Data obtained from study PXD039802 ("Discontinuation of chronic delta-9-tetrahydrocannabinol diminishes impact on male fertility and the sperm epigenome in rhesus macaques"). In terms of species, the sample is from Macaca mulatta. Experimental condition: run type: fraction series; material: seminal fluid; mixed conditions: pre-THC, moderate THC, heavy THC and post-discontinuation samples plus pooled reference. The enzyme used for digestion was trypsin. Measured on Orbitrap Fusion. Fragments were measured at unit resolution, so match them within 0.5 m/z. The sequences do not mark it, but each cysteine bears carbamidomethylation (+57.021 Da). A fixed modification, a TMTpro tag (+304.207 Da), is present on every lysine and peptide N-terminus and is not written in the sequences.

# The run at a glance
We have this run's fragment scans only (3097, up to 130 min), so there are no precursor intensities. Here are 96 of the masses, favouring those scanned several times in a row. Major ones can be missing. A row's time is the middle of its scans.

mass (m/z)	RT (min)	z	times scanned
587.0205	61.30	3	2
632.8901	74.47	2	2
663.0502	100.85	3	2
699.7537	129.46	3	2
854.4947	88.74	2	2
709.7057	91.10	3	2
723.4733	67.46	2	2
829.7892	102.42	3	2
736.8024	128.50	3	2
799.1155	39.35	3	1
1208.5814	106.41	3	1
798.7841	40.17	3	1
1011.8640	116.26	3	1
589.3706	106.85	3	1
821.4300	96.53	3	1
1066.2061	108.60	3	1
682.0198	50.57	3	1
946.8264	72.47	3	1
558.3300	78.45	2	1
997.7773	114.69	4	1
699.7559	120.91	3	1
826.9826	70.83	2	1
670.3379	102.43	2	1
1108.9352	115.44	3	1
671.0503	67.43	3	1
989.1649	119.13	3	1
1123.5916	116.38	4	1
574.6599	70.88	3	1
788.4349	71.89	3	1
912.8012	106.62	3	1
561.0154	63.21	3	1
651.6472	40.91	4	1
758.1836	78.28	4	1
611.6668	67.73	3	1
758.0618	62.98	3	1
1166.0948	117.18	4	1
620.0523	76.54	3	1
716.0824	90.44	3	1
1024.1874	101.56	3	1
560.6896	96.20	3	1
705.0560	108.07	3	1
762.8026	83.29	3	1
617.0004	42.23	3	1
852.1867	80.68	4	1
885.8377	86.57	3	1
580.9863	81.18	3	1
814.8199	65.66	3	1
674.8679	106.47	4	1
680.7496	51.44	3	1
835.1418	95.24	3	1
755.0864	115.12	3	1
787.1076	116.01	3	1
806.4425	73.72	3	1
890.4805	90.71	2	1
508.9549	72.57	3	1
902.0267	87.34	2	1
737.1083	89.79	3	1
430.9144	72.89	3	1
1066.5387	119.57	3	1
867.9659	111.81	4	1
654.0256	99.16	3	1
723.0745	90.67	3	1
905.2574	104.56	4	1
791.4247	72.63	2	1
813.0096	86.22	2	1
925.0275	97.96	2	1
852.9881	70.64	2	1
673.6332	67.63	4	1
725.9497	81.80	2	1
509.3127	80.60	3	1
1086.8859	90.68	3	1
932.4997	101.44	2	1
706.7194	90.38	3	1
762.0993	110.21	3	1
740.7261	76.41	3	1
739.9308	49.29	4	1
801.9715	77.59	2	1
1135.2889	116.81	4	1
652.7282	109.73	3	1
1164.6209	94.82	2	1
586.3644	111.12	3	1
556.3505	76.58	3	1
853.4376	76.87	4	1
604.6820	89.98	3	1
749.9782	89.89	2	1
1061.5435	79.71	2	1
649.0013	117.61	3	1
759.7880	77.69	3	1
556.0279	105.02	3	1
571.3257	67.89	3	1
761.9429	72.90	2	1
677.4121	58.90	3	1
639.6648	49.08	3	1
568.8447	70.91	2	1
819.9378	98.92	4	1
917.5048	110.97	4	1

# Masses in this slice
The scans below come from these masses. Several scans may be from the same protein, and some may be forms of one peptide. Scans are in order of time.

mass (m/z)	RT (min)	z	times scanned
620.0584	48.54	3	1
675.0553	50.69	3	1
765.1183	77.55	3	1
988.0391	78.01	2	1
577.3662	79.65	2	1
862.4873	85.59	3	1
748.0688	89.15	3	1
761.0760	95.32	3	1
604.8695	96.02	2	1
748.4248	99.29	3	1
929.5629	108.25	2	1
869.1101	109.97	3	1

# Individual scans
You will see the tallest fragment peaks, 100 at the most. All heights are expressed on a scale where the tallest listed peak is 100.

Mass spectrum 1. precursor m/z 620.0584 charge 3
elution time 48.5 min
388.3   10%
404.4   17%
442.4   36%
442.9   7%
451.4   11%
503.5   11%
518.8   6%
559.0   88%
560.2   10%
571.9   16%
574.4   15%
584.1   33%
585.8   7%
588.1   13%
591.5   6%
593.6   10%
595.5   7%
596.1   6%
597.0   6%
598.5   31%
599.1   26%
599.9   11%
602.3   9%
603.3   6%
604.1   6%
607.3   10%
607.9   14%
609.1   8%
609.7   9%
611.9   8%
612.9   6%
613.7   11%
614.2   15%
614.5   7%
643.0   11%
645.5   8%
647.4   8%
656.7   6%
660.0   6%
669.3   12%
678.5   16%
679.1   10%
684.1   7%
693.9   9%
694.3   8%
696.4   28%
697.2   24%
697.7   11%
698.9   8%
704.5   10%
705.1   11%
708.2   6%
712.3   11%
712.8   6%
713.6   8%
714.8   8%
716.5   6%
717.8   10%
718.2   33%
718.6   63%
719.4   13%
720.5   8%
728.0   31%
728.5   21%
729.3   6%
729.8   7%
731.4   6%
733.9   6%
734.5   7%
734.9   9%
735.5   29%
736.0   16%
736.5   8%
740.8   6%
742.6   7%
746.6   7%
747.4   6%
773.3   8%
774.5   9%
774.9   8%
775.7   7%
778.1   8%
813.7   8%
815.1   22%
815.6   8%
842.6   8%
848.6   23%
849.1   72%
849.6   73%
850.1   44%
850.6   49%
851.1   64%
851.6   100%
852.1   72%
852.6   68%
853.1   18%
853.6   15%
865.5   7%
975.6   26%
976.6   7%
Labelled peaks: y(1) +K at 451.4, y(2)²⁺ +K at 442.4, y(5)²⁺ +GSD at 571.9, y(6)²⁺ +A at 607.3, y(7)²⁺ +A at 643.0, y(8)²⁺ +A at 678.5, y(9)²⁺ +V at 728.0, b(1) +V at 404.4, b(2) +V at 503.5, b(3) +A at 574.4, b(4) +A at 645.5, b(5) +A at 716.5, b(8) +GSD at 975.6, b(9)²⁺ +K at 704.5, b(8) iso1 at 976.6
Leading candidate: VVAAAGSDKK (confident, 99%)

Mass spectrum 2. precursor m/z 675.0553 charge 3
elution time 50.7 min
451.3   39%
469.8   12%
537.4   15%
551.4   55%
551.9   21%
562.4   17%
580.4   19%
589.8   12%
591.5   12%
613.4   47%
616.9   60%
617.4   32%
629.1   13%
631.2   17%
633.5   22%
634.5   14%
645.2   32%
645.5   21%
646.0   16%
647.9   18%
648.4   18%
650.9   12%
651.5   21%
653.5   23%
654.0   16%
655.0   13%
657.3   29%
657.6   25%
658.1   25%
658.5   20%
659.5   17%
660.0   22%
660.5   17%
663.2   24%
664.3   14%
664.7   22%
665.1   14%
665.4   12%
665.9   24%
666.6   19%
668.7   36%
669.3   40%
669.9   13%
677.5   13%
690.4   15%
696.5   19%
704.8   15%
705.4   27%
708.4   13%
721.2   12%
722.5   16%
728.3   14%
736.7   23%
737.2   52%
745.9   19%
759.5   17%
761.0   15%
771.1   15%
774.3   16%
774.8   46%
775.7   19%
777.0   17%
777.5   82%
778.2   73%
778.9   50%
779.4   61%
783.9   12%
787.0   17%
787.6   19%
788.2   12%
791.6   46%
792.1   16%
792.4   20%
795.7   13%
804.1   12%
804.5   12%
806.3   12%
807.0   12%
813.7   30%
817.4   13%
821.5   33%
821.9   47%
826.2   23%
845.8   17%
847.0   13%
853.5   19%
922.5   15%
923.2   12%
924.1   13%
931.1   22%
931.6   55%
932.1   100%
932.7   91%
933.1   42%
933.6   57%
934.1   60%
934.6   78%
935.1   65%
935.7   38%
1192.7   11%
Labelled peaks: y(1) +K at 451.3, y(2) +E at 580.4, y(3) +P at 677.5, y(4) +N at 791.6, y(5) +M at 922.5, b(4)²⁺ at 551.4, b(5)²⁺ +M at 616.9, b(7)²⁺ +NP at 722.5, b(8)²⁺ +E at 787.0, p-H2O³⁺ at 669.3
Leading candidate: KNSYMNPEK (confident, 99%)

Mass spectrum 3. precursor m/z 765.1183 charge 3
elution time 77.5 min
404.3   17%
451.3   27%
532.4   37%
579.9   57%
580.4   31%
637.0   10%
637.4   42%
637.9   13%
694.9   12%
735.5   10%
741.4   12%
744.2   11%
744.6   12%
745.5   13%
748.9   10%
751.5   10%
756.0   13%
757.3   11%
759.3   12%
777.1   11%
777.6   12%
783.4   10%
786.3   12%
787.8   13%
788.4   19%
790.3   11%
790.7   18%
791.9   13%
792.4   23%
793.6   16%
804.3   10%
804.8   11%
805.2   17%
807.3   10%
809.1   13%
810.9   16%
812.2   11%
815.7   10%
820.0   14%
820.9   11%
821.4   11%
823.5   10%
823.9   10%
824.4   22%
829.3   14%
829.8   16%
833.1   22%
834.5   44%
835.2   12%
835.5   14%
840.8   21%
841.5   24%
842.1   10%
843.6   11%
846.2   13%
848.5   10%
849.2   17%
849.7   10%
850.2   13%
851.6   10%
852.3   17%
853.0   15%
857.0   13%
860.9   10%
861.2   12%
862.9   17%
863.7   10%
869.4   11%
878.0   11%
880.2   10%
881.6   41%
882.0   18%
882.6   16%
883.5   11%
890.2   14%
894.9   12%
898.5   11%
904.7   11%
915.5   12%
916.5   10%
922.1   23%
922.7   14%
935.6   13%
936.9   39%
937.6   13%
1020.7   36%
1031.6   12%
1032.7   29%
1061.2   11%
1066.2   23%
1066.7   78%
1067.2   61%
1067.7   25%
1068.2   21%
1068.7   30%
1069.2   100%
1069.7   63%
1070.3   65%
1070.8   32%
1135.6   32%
Labelled peaks: y(1) +K at 451.3, y(4)²⁺ +FQK at 579.9, y(5)²⁺ +D at 637.4, y(6)²⁺ +D at 694.9, y(7)²⁺ +L at 751.5, y(8)²⁺ +Y at 833.1, y(9)²⁺ +P at 881.6, b(1) +V at 404.3, b(2) +Q at 532.4, b(4) +PY at 792.4, b(6) +LD at 1020.7, b(7) +D at 1135.6, b(10)²⁺ +FQK at 922.1
Leading candidate: VQPYLDDFQKK (confident, 99%)

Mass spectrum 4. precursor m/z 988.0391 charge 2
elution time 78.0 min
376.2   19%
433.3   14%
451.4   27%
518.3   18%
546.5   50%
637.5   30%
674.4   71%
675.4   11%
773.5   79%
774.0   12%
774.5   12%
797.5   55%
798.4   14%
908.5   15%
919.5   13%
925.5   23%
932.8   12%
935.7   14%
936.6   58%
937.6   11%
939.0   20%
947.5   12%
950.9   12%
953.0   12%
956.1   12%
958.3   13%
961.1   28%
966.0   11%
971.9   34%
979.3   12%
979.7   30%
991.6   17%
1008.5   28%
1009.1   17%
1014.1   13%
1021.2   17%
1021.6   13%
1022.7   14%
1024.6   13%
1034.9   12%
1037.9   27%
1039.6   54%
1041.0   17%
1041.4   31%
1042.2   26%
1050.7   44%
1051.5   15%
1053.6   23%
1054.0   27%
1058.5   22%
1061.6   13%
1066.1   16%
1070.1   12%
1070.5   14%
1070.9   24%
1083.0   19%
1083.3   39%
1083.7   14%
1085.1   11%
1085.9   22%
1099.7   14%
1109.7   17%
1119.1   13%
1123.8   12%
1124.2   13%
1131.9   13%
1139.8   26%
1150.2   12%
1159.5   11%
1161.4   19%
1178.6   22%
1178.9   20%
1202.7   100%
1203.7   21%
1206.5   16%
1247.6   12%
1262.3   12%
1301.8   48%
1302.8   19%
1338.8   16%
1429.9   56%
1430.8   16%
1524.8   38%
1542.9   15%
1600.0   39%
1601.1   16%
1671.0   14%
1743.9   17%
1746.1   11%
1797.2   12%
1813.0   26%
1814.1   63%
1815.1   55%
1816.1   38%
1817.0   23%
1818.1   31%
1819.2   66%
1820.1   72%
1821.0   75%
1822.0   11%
Labelled peaks: y(1) +K at 451.4, y(2) +W at 637.5, y(3) +C at 797.5, y(4) +Q at 925.5, y(5) +N at 1039.6, y(6) +Y at 1202.7, y(7) +V at 1301.8, y(8) +Q at 1429.9, y(9) +L at 1542.9, y(10) +G at 1600.0, b(1) +A at 376.2, b(2) +G at 433.3, b(3) +L at 546.5, b(4) +Q at 674.4, b(5) +V at 773.5, b(6) +Y at 936.6, b(7) +N at 1050.7, b(9) +QC at 1338.8, b(10) +W at 1524.8, a(7) or y(5)-NH3 at 1022.7, p-H2O²⁺ at 979.3, b(4) iso1 at 675.4, y(3) iso1 at 798.4, b(6) iso1 at 937.6, b(7) iso1 at 1051.5, y(6) iso1 at 1203.7, y(7) iso1 at 1302.8, y(8) iso1 at 1430.8, y(10) iso1 at 1601.1
Leading candidate: AGLQVYNQCWK (confident, 99%)

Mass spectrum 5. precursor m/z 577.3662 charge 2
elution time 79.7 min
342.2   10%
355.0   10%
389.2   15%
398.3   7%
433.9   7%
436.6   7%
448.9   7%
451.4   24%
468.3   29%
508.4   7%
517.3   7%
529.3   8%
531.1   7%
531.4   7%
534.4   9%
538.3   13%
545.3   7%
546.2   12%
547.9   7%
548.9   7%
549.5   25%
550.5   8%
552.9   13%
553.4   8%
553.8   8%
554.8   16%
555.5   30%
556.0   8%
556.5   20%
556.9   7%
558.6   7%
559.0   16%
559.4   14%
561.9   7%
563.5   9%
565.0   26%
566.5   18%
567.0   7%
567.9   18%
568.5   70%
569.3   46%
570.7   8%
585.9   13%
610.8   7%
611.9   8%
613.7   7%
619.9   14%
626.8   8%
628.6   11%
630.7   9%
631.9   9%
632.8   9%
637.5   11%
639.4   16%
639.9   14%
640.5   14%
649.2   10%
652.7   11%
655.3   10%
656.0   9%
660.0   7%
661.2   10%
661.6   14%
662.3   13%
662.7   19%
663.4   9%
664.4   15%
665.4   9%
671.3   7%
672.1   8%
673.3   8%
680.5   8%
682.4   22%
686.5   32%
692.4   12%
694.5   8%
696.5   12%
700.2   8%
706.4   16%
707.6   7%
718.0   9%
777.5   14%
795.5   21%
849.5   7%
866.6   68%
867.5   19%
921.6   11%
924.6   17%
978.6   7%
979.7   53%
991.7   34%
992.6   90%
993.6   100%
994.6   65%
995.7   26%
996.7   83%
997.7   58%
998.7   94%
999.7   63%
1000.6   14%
Labelled peaks: y(6) at 686.5, b(1) +Y at 468.3, b(3) +LT at 682.4, b(4) +L at 795.5, b(5) +A at 866.6, b(6) +I at 979.7, y(3)-NH3 at 342.2, b(2)-H2O at 563.5, b(3)-H2O at 664.4, a(2) at 553.4, p-H2O²⁺ at 568.5, b(5) iso1 at 867.5
Leading candidate: YLTLAIR (fairly confident, 95%)

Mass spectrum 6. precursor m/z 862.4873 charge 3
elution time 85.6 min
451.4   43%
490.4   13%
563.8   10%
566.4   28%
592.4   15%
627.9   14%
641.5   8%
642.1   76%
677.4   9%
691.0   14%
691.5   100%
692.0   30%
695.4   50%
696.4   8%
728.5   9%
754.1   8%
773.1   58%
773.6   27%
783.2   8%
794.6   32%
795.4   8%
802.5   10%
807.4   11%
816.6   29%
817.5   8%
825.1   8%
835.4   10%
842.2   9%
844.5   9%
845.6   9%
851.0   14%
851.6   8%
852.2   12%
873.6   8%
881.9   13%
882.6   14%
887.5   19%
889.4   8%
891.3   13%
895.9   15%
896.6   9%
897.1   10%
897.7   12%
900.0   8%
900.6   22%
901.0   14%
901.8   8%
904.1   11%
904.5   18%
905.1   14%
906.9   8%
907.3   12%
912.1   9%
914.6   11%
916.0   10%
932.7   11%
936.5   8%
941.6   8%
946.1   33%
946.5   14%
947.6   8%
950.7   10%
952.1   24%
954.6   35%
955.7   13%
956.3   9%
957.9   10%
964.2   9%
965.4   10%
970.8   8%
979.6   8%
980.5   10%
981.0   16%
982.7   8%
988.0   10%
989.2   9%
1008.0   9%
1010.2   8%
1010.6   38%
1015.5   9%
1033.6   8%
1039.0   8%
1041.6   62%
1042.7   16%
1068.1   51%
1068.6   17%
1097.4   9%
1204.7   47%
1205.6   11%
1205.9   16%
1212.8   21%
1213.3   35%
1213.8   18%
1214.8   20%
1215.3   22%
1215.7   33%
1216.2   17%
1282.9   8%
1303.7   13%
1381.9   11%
Labelled peaks: y(1) +K at 451.4, y(2) +D at 566.4, y(3) +E at 695.4, y(4) +V at 794.6, y(5) +C at 954.6, y(6) +S at 1041.6, y(7) +Y at 1204.7, y(8) +V at 1303.7, b(3) +KIE at 979.6, b(3)²⁺ at 490.4, b(5)²⁺ +FG at 592.4, b(6) +V at 1282.9, b(6)²⁺ at 642.1, b(7) +V at 1381.9, b(7)²⁺ at 691.5, b(8)²⁺ +Y at 773.1, b(9)²⁺ +S at 816.6, b(10)²⁺ +C at 896.6, b(11)²⁺ +V at 946.1, b(12)²⁺ +E at 1010.6, b(13)²⁺ +D at 1068.1, y(3)-H2O at 677.4, y(5)-H2O at 936.5, y(3) iso1 at 696.4, y(4) iso1 at 795.4, y(5) iso1 at 955.7, y(6) iso1 at 1042.7, y(7) iso1 at 1205.6
Leading candidate: KIEFGVVYSCVEDK (confident, 99%)

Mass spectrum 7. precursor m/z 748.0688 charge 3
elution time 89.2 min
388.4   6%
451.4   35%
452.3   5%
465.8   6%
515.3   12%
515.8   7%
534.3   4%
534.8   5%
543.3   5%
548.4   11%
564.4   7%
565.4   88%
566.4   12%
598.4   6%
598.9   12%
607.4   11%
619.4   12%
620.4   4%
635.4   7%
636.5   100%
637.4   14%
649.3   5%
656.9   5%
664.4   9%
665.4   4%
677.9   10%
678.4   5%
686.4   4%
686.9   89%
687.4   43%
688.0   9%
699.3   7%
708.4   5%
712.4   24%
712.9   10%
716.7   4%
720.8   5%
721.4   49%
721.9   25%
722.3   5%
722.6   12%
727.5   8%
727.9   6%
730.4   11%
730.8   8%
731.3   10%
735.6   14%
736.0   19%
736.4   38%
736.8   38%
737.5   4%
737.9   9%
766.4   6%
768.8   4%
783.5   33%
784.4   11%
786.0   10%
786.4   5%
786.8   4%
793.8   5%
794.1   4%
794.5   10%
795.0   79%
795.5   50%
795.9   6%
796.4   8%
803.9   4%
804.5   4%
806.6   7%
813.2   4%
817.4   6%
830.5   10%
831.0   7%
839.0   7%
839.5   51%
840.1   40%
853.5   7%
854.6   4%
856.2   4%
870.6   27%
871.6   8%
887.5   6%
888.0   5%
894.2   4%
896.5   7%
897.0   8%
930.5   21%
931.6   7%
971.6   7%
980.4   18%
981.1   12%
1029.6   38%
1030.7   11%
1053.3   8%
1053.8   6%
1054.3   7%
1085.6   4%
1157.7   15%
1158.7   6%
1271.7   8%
Labelled peaks: y(1) +K at 451.4, y(2) +N at 565.4, y(3) +A at 636.5, y(4) +F at 783.5, y(5) +S at 870.6, y(6) +T at 971.6, y(7) +N at 1085.6, y(7)²⁺ at 543.3, y(8)²⁺ +Q at 607.4, y(9)²⁺ +V at 656.9, y(11)²⁺ +YL at 795.0, b(4) at 817.4, b(5) +L at 930.5, b(6) +V at 1029.6, b(7) +Q at 1157.7, b(8) +N at 1271.7, b(9)²⁺ +T at 686.9, b(10)²⁺ +S at 730.4, b(11)²⁺ +F at 803.9, b(12)²⁺ +A at 839.5, b(13)²⁺ +N at 896.5, y(2)-NH3 at 548.4, y(3)-NH3 at 619.4, y(11)-H2O²⁺ at 786.0, b(9)-H2O²⁺ at 677.9, b(10)-H2O²⁺ at 721.4, b(12)-H2O²⁺ at 830.5, y(1) iso1 at 452.3, y(2) iso1 at 566.4, y(3)-NH3 iso1 at 620.4, y(3) iso1 at 637.4, y(4) iso1 at 784.4, y(5) iso1 at 871.6, b(5) iso1 at 931.6, b(6) iso1 at 1030.7, b(7) iso1 at 1158.7
Leading candidate: AYDYLVQNTSFANK (confident, 99%)

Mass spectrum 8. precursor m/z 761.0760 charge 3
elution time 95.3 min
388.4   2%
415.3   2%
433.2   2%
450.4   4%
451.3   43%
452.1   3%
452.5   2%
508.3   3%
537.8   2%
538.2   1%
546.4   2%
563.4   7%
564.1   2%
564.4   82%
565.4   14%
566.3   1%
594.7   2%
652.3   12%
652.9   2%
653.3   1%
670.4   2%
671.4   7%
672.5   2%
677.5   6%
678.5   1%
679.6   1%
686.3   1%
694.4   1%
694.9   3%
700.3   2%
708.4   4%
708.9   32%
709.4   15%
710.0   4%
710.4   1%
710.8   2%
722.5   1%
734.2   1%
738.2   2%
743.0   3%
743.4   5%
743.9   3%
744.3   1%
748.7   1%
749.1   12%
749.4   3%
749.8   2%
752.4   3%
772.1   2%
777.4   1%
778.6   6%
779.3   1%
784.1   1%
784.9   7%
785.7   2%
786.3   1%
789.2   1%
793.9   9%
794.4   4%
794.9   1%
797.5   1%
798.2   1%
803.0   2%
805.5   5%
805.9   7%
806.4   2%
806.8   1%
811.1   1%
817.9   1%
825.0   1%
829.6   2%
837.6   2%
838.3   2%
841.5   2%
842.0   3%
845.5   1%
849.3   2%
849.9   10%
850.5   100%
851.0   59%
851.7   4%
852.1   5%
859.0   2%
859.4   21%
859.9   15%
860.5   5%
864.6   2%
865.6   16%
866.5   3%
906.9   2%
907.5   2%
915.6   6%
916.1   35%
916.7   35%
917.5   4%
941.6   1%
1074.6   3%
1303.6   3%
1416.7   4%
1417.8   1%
Labelled peaks: y(1) +K at 451.3, y(2) +L at 564.4, y(3) +L at 677.5, y(4) +T at 778.6, y(5) +S at 865.6, y(10)²⁺ at 743.0, y(13)²⁺ +ANC at 915.6, b(6) at 1074.6, b(8) +ND at 1303.6, b(8)²⁺ at 652.3, b(9) +I at 1416.7, b(9)²⁺ at 708.9, b(10)²⁺ +S at 752.4, b(12)²⁺ +TL at 859.4, b(11)-H2O²⁺ at 793.9, b(12)-H2O²⁺ at 850.5, y(2) iso1 at 565.4, y(3) iso1 at 678.5, y(5) iso1 at 866.5, b(9) iso1 at 1417.8
Leading candidate: FANCNYNDISTLLK (confident, 99%)

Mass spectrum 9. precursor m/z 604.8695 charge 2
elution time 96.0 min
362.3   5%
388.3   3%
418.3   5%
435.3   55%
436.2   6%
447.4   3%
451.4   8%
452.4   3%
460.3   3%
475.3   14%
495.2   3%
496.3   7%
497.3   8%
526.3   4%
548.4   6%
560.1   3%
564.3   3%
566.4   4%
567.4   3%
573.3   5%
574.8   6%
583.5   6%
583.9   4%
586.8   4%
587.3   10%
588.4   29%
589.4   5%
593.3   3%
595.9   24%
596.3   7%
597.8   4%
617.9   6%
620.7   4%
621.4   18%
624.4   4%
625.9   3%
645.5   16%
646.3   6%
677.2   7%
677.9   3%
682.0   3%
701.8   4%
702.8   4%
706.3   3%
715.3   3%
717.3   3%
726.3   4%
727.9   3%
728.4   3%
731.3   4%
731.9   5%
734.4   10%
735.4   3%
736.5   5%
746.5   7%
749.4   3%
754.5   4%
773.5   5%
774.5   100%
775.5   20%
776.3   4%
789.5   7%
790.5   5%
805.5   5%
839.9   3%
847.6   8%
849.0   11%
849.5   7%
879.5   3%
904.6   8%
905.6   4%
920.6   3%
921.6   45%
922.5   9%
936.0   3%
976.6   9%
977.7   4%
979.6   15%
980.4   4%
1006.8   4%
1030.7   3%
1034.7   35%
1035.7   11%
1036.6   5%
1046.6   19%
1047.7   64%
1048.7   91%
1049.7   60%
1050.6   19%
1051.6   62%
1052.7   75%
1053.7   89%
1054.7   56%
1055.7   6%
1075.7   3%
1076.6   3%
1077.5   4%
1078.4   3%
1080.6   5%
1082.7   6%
Labelled peaks: y(3) +FLR at 435.3, y(4) +E at 564.3, y(5) +G at 621.4, y(6) +L at 734.4, y(7) +L at 847.6, b(1) +G at 362.3, b(2) +L at 475.3, b(3) +L at 588.4, b(4) +G at 645.5, b(5) +E at 774.5, b(6) +F at 921.6, b(7) +L at 1034.7, y(3)-NH3 at 418.3, a(2) at 447.4, p-H2O²⁺ at 595.9, y(3) iso1 at 436.2, b(3) iso1 at 589.4, y(6) iso1 at 735.4, b(5) iso1 at 775.5, b(6) iso1 at 922.5, b(7) iso1 at 1035.7
Leading candidate: GLLGEFLR (confident, 99%)

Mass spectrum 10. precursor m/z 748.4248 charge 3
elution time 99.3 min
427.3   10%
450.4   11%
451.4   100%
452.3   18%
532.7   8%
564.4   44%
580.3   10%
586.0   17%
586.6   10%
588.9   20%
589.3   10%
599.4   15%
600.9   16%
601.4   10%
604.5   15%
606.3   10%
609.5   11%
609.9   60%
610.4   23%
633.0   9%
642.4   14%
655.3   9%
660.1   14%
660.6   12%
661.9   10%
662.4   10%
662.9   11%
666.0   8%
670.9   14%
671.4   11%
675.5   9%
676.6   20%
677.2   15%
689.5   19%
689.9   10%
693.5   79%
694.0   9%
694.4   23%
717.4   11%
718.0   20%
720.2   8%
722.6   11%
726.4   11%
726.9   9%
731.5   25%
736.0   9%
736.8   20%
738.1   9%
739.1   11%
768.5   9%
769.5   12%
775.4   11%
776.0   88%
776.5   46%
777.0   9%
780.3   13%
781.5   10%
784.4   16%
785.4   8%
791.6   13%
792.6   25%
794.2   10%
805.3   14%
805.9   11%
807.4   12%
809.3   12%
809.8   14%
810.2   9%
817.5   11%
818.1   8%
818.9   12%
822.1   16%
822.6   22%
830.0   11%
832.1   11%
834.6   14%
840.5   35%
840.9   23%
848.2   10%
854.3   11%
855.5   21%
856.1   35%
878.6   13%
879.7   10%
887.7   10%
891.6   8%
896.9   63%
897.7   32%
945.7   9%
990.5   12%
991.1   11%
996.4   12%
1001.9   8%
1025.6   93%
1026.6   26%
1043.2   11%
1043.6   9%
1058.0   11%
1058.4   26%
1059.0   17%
Labelled peaks: y(1) +K at 451.4, y(2) +L at 564.4, y(3) +E at 693.5, y(4) +V at 792.6, y(8)²⁺ at 609.9, b(2) +FF at 599.4, b(6) at 1025.6, b(9)²⁺ +PNS at 662.4, b(10)²⁺ +Q at 726.4, b(11)²⁺ +V at 776.0, b(12)²⁺ +E at 840.5, b(5)-H2O at 878.6, y(13)²⁺ or b(13)²⁺ at 896.9, b(6) iso1 at 1026.6
Leading candidate: FFPSLEPNSQVELK (confident, 99%)

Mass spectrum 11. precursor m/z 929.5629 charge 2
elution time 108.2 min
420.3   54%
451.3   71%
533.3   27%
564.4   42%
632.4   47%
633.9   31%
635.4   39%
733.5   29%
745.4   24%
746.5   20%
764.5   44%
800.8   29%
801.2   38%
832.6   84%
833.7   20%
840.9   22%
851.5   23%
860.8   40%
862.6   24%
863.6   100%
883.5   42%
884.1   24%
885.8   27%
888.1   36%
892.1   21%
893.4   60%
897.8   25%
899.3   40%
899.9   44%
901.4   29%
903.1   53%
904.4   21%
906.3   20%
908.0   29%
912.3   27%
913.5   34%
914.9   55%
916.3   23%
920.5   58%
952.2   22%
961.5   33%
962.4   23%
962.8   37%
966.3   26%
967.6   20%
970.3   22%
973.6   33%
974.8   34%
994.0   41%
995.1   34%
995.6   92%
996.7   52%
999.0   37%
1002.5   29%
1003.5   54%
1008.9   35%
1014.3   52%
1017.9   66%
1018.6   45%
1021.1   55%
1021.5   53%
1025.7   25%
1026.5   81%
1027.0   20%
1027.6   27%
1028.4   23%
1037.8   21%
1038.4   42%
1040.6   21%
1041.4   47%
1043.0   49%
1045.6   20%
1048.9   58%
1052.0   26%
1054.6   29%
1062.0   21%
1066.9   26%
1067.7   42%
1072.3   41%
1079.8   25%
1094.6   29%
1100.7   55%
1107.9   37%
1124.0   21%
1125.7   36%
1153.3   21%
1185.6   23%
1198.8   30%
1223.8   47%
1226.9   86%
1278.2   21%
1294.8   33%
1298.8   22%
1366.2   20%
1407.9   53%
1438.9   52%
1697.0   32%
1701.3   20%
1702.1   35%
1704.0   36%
Labelled peaks: y(1) +K at 451.3, y(2) +L at 564.4, y(3) +A at 635.4, y(4) +E at 764.5, y(5) +V at 863.6, y(6) +Y at 1026.5, y(7) +V at 1125.7, y(8) +T at 1226.9, y(10) +LV at 1438.9, b(1) +D at 420.3, b(2) +L at 533.3, b(3) +V at 632.4, b(4) +T at 733.5, b(5) +V at 832.6, b(6) +Y at 995.6, b(7) +V at 1094.6, b(8) +E at 1223.8, b(9) +A at 1294.8, b(10) +L at 1407.9, a(6) at 967.6, p-H2O²⁺ at 920.5, b(5) iso1 at 833.7, b(6) iso1 at 996.7
Leading candidate: DLVTVYVEALK (confident, 99%)

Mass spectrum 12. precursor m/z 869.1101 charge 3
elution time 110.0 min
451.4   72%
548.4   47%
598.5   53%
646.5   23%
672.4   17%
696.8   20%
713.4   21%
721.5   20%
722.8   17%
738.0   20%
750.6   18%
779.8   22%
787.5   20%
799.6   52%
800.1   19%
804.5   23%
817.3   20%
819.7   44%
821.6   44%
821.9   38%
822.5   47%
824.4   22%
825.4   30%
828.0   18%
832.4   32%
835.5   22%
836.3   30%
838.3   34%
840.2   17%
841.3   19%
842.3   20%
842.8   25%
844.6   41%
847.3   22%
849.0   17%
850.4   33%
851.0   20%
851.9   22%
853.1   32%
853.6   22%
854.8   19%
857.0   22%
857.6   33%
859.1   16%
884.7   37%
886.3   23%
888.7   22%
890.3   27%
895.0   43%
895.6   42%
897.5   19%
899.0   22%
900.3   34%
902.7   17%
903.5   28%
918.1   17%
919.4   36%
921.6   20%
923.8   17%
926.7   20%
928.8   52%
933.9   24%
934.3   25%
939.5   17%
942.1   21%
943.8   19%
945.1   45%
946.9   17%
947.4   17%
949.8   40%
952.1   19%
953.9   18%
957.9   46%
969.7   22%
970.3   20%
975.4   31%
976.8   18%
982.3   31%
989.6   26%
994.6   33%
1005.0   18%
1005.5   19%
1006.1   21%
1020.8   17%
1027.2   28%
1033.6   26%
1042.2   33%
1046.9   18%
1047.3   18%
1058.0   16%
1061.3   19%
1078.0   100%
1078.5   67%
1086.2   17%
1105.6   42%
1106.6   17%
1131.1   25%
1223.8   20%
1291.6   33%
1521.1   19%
Labelled peaks: y(1) +K at 451.4, y(2) +F at 598.5, y(4) +SN at 799.6, b(5) at 804.5, b(6) +D at 919.4, b(7) +W at 1105.6, b(8)²⁺ +W at 646.5, b(9)²⁺ +T at 696.8, b(11)²⁺ +QQ at 825.4, b(16)²⁺ at 1078.0, y(6)-H2O at 939.5, b(13)-H2O²⁺ at 895.0, b(7) iso1 at 1106.6
Leading candidate: DGDLVDWWTQQSASNFK (fairly confident, 90%)

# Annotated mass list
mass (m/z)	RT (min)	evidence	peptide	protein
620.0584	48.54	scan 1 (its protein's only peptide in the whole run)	VVAAAGSDKK	Prostaglandin reductase 1 (F7ENQ4) (rests on one peptide)
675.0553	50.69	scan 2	KNSYMNPEK	MME
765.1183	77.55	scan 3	VQPYLDDFQKK	APOA1
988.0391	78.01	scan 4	AGLQVYNQCWK	C14H11orf91
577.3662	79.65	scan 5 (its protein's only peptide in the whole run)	YLTLAIR	RGMB (rests on one peptide)
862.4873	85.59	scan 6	KIEFGVVYSCVEDK	IMPA1
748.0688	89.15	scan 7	AYDYLVQNTSFANK	TPP2
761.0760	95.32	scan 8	FANCNYNDISTLLK	C14H11orf91
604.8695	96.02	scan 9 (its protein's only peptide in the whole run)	GLLGEFLR	Gastricsin (A0A8J8Y3J1) (rests on one peptide)
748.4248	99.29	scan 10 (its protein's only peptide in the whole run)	FFPSLEPNSQVELK	Complement C3 (A0A5F7ZKP5) (rests on one peptide)
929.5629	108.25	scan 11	DLVTVYVEALK	APOA1
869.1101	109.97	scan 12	DGDLVDWWTQQSASNFK	MME

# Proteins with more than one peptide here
- Scans 2 and 12: 2 peptides of Neprilysin (MME, F7H3Y6). These scans cover residues 600-616 and 737-745 of its 750 residues.
- Scans 3 and 11: 2 peptides of Apolipoprotein A-I (APOA1, F7FQM7). These scans cover residues 37-47 and 121-131 of its 267 residues.
- Scans 4 and 8: 2 peptides of CD59 glycoprotein (C14H11orf91, A0A5F8AJX4). These scans cover residues 122-146 of its 194 residues.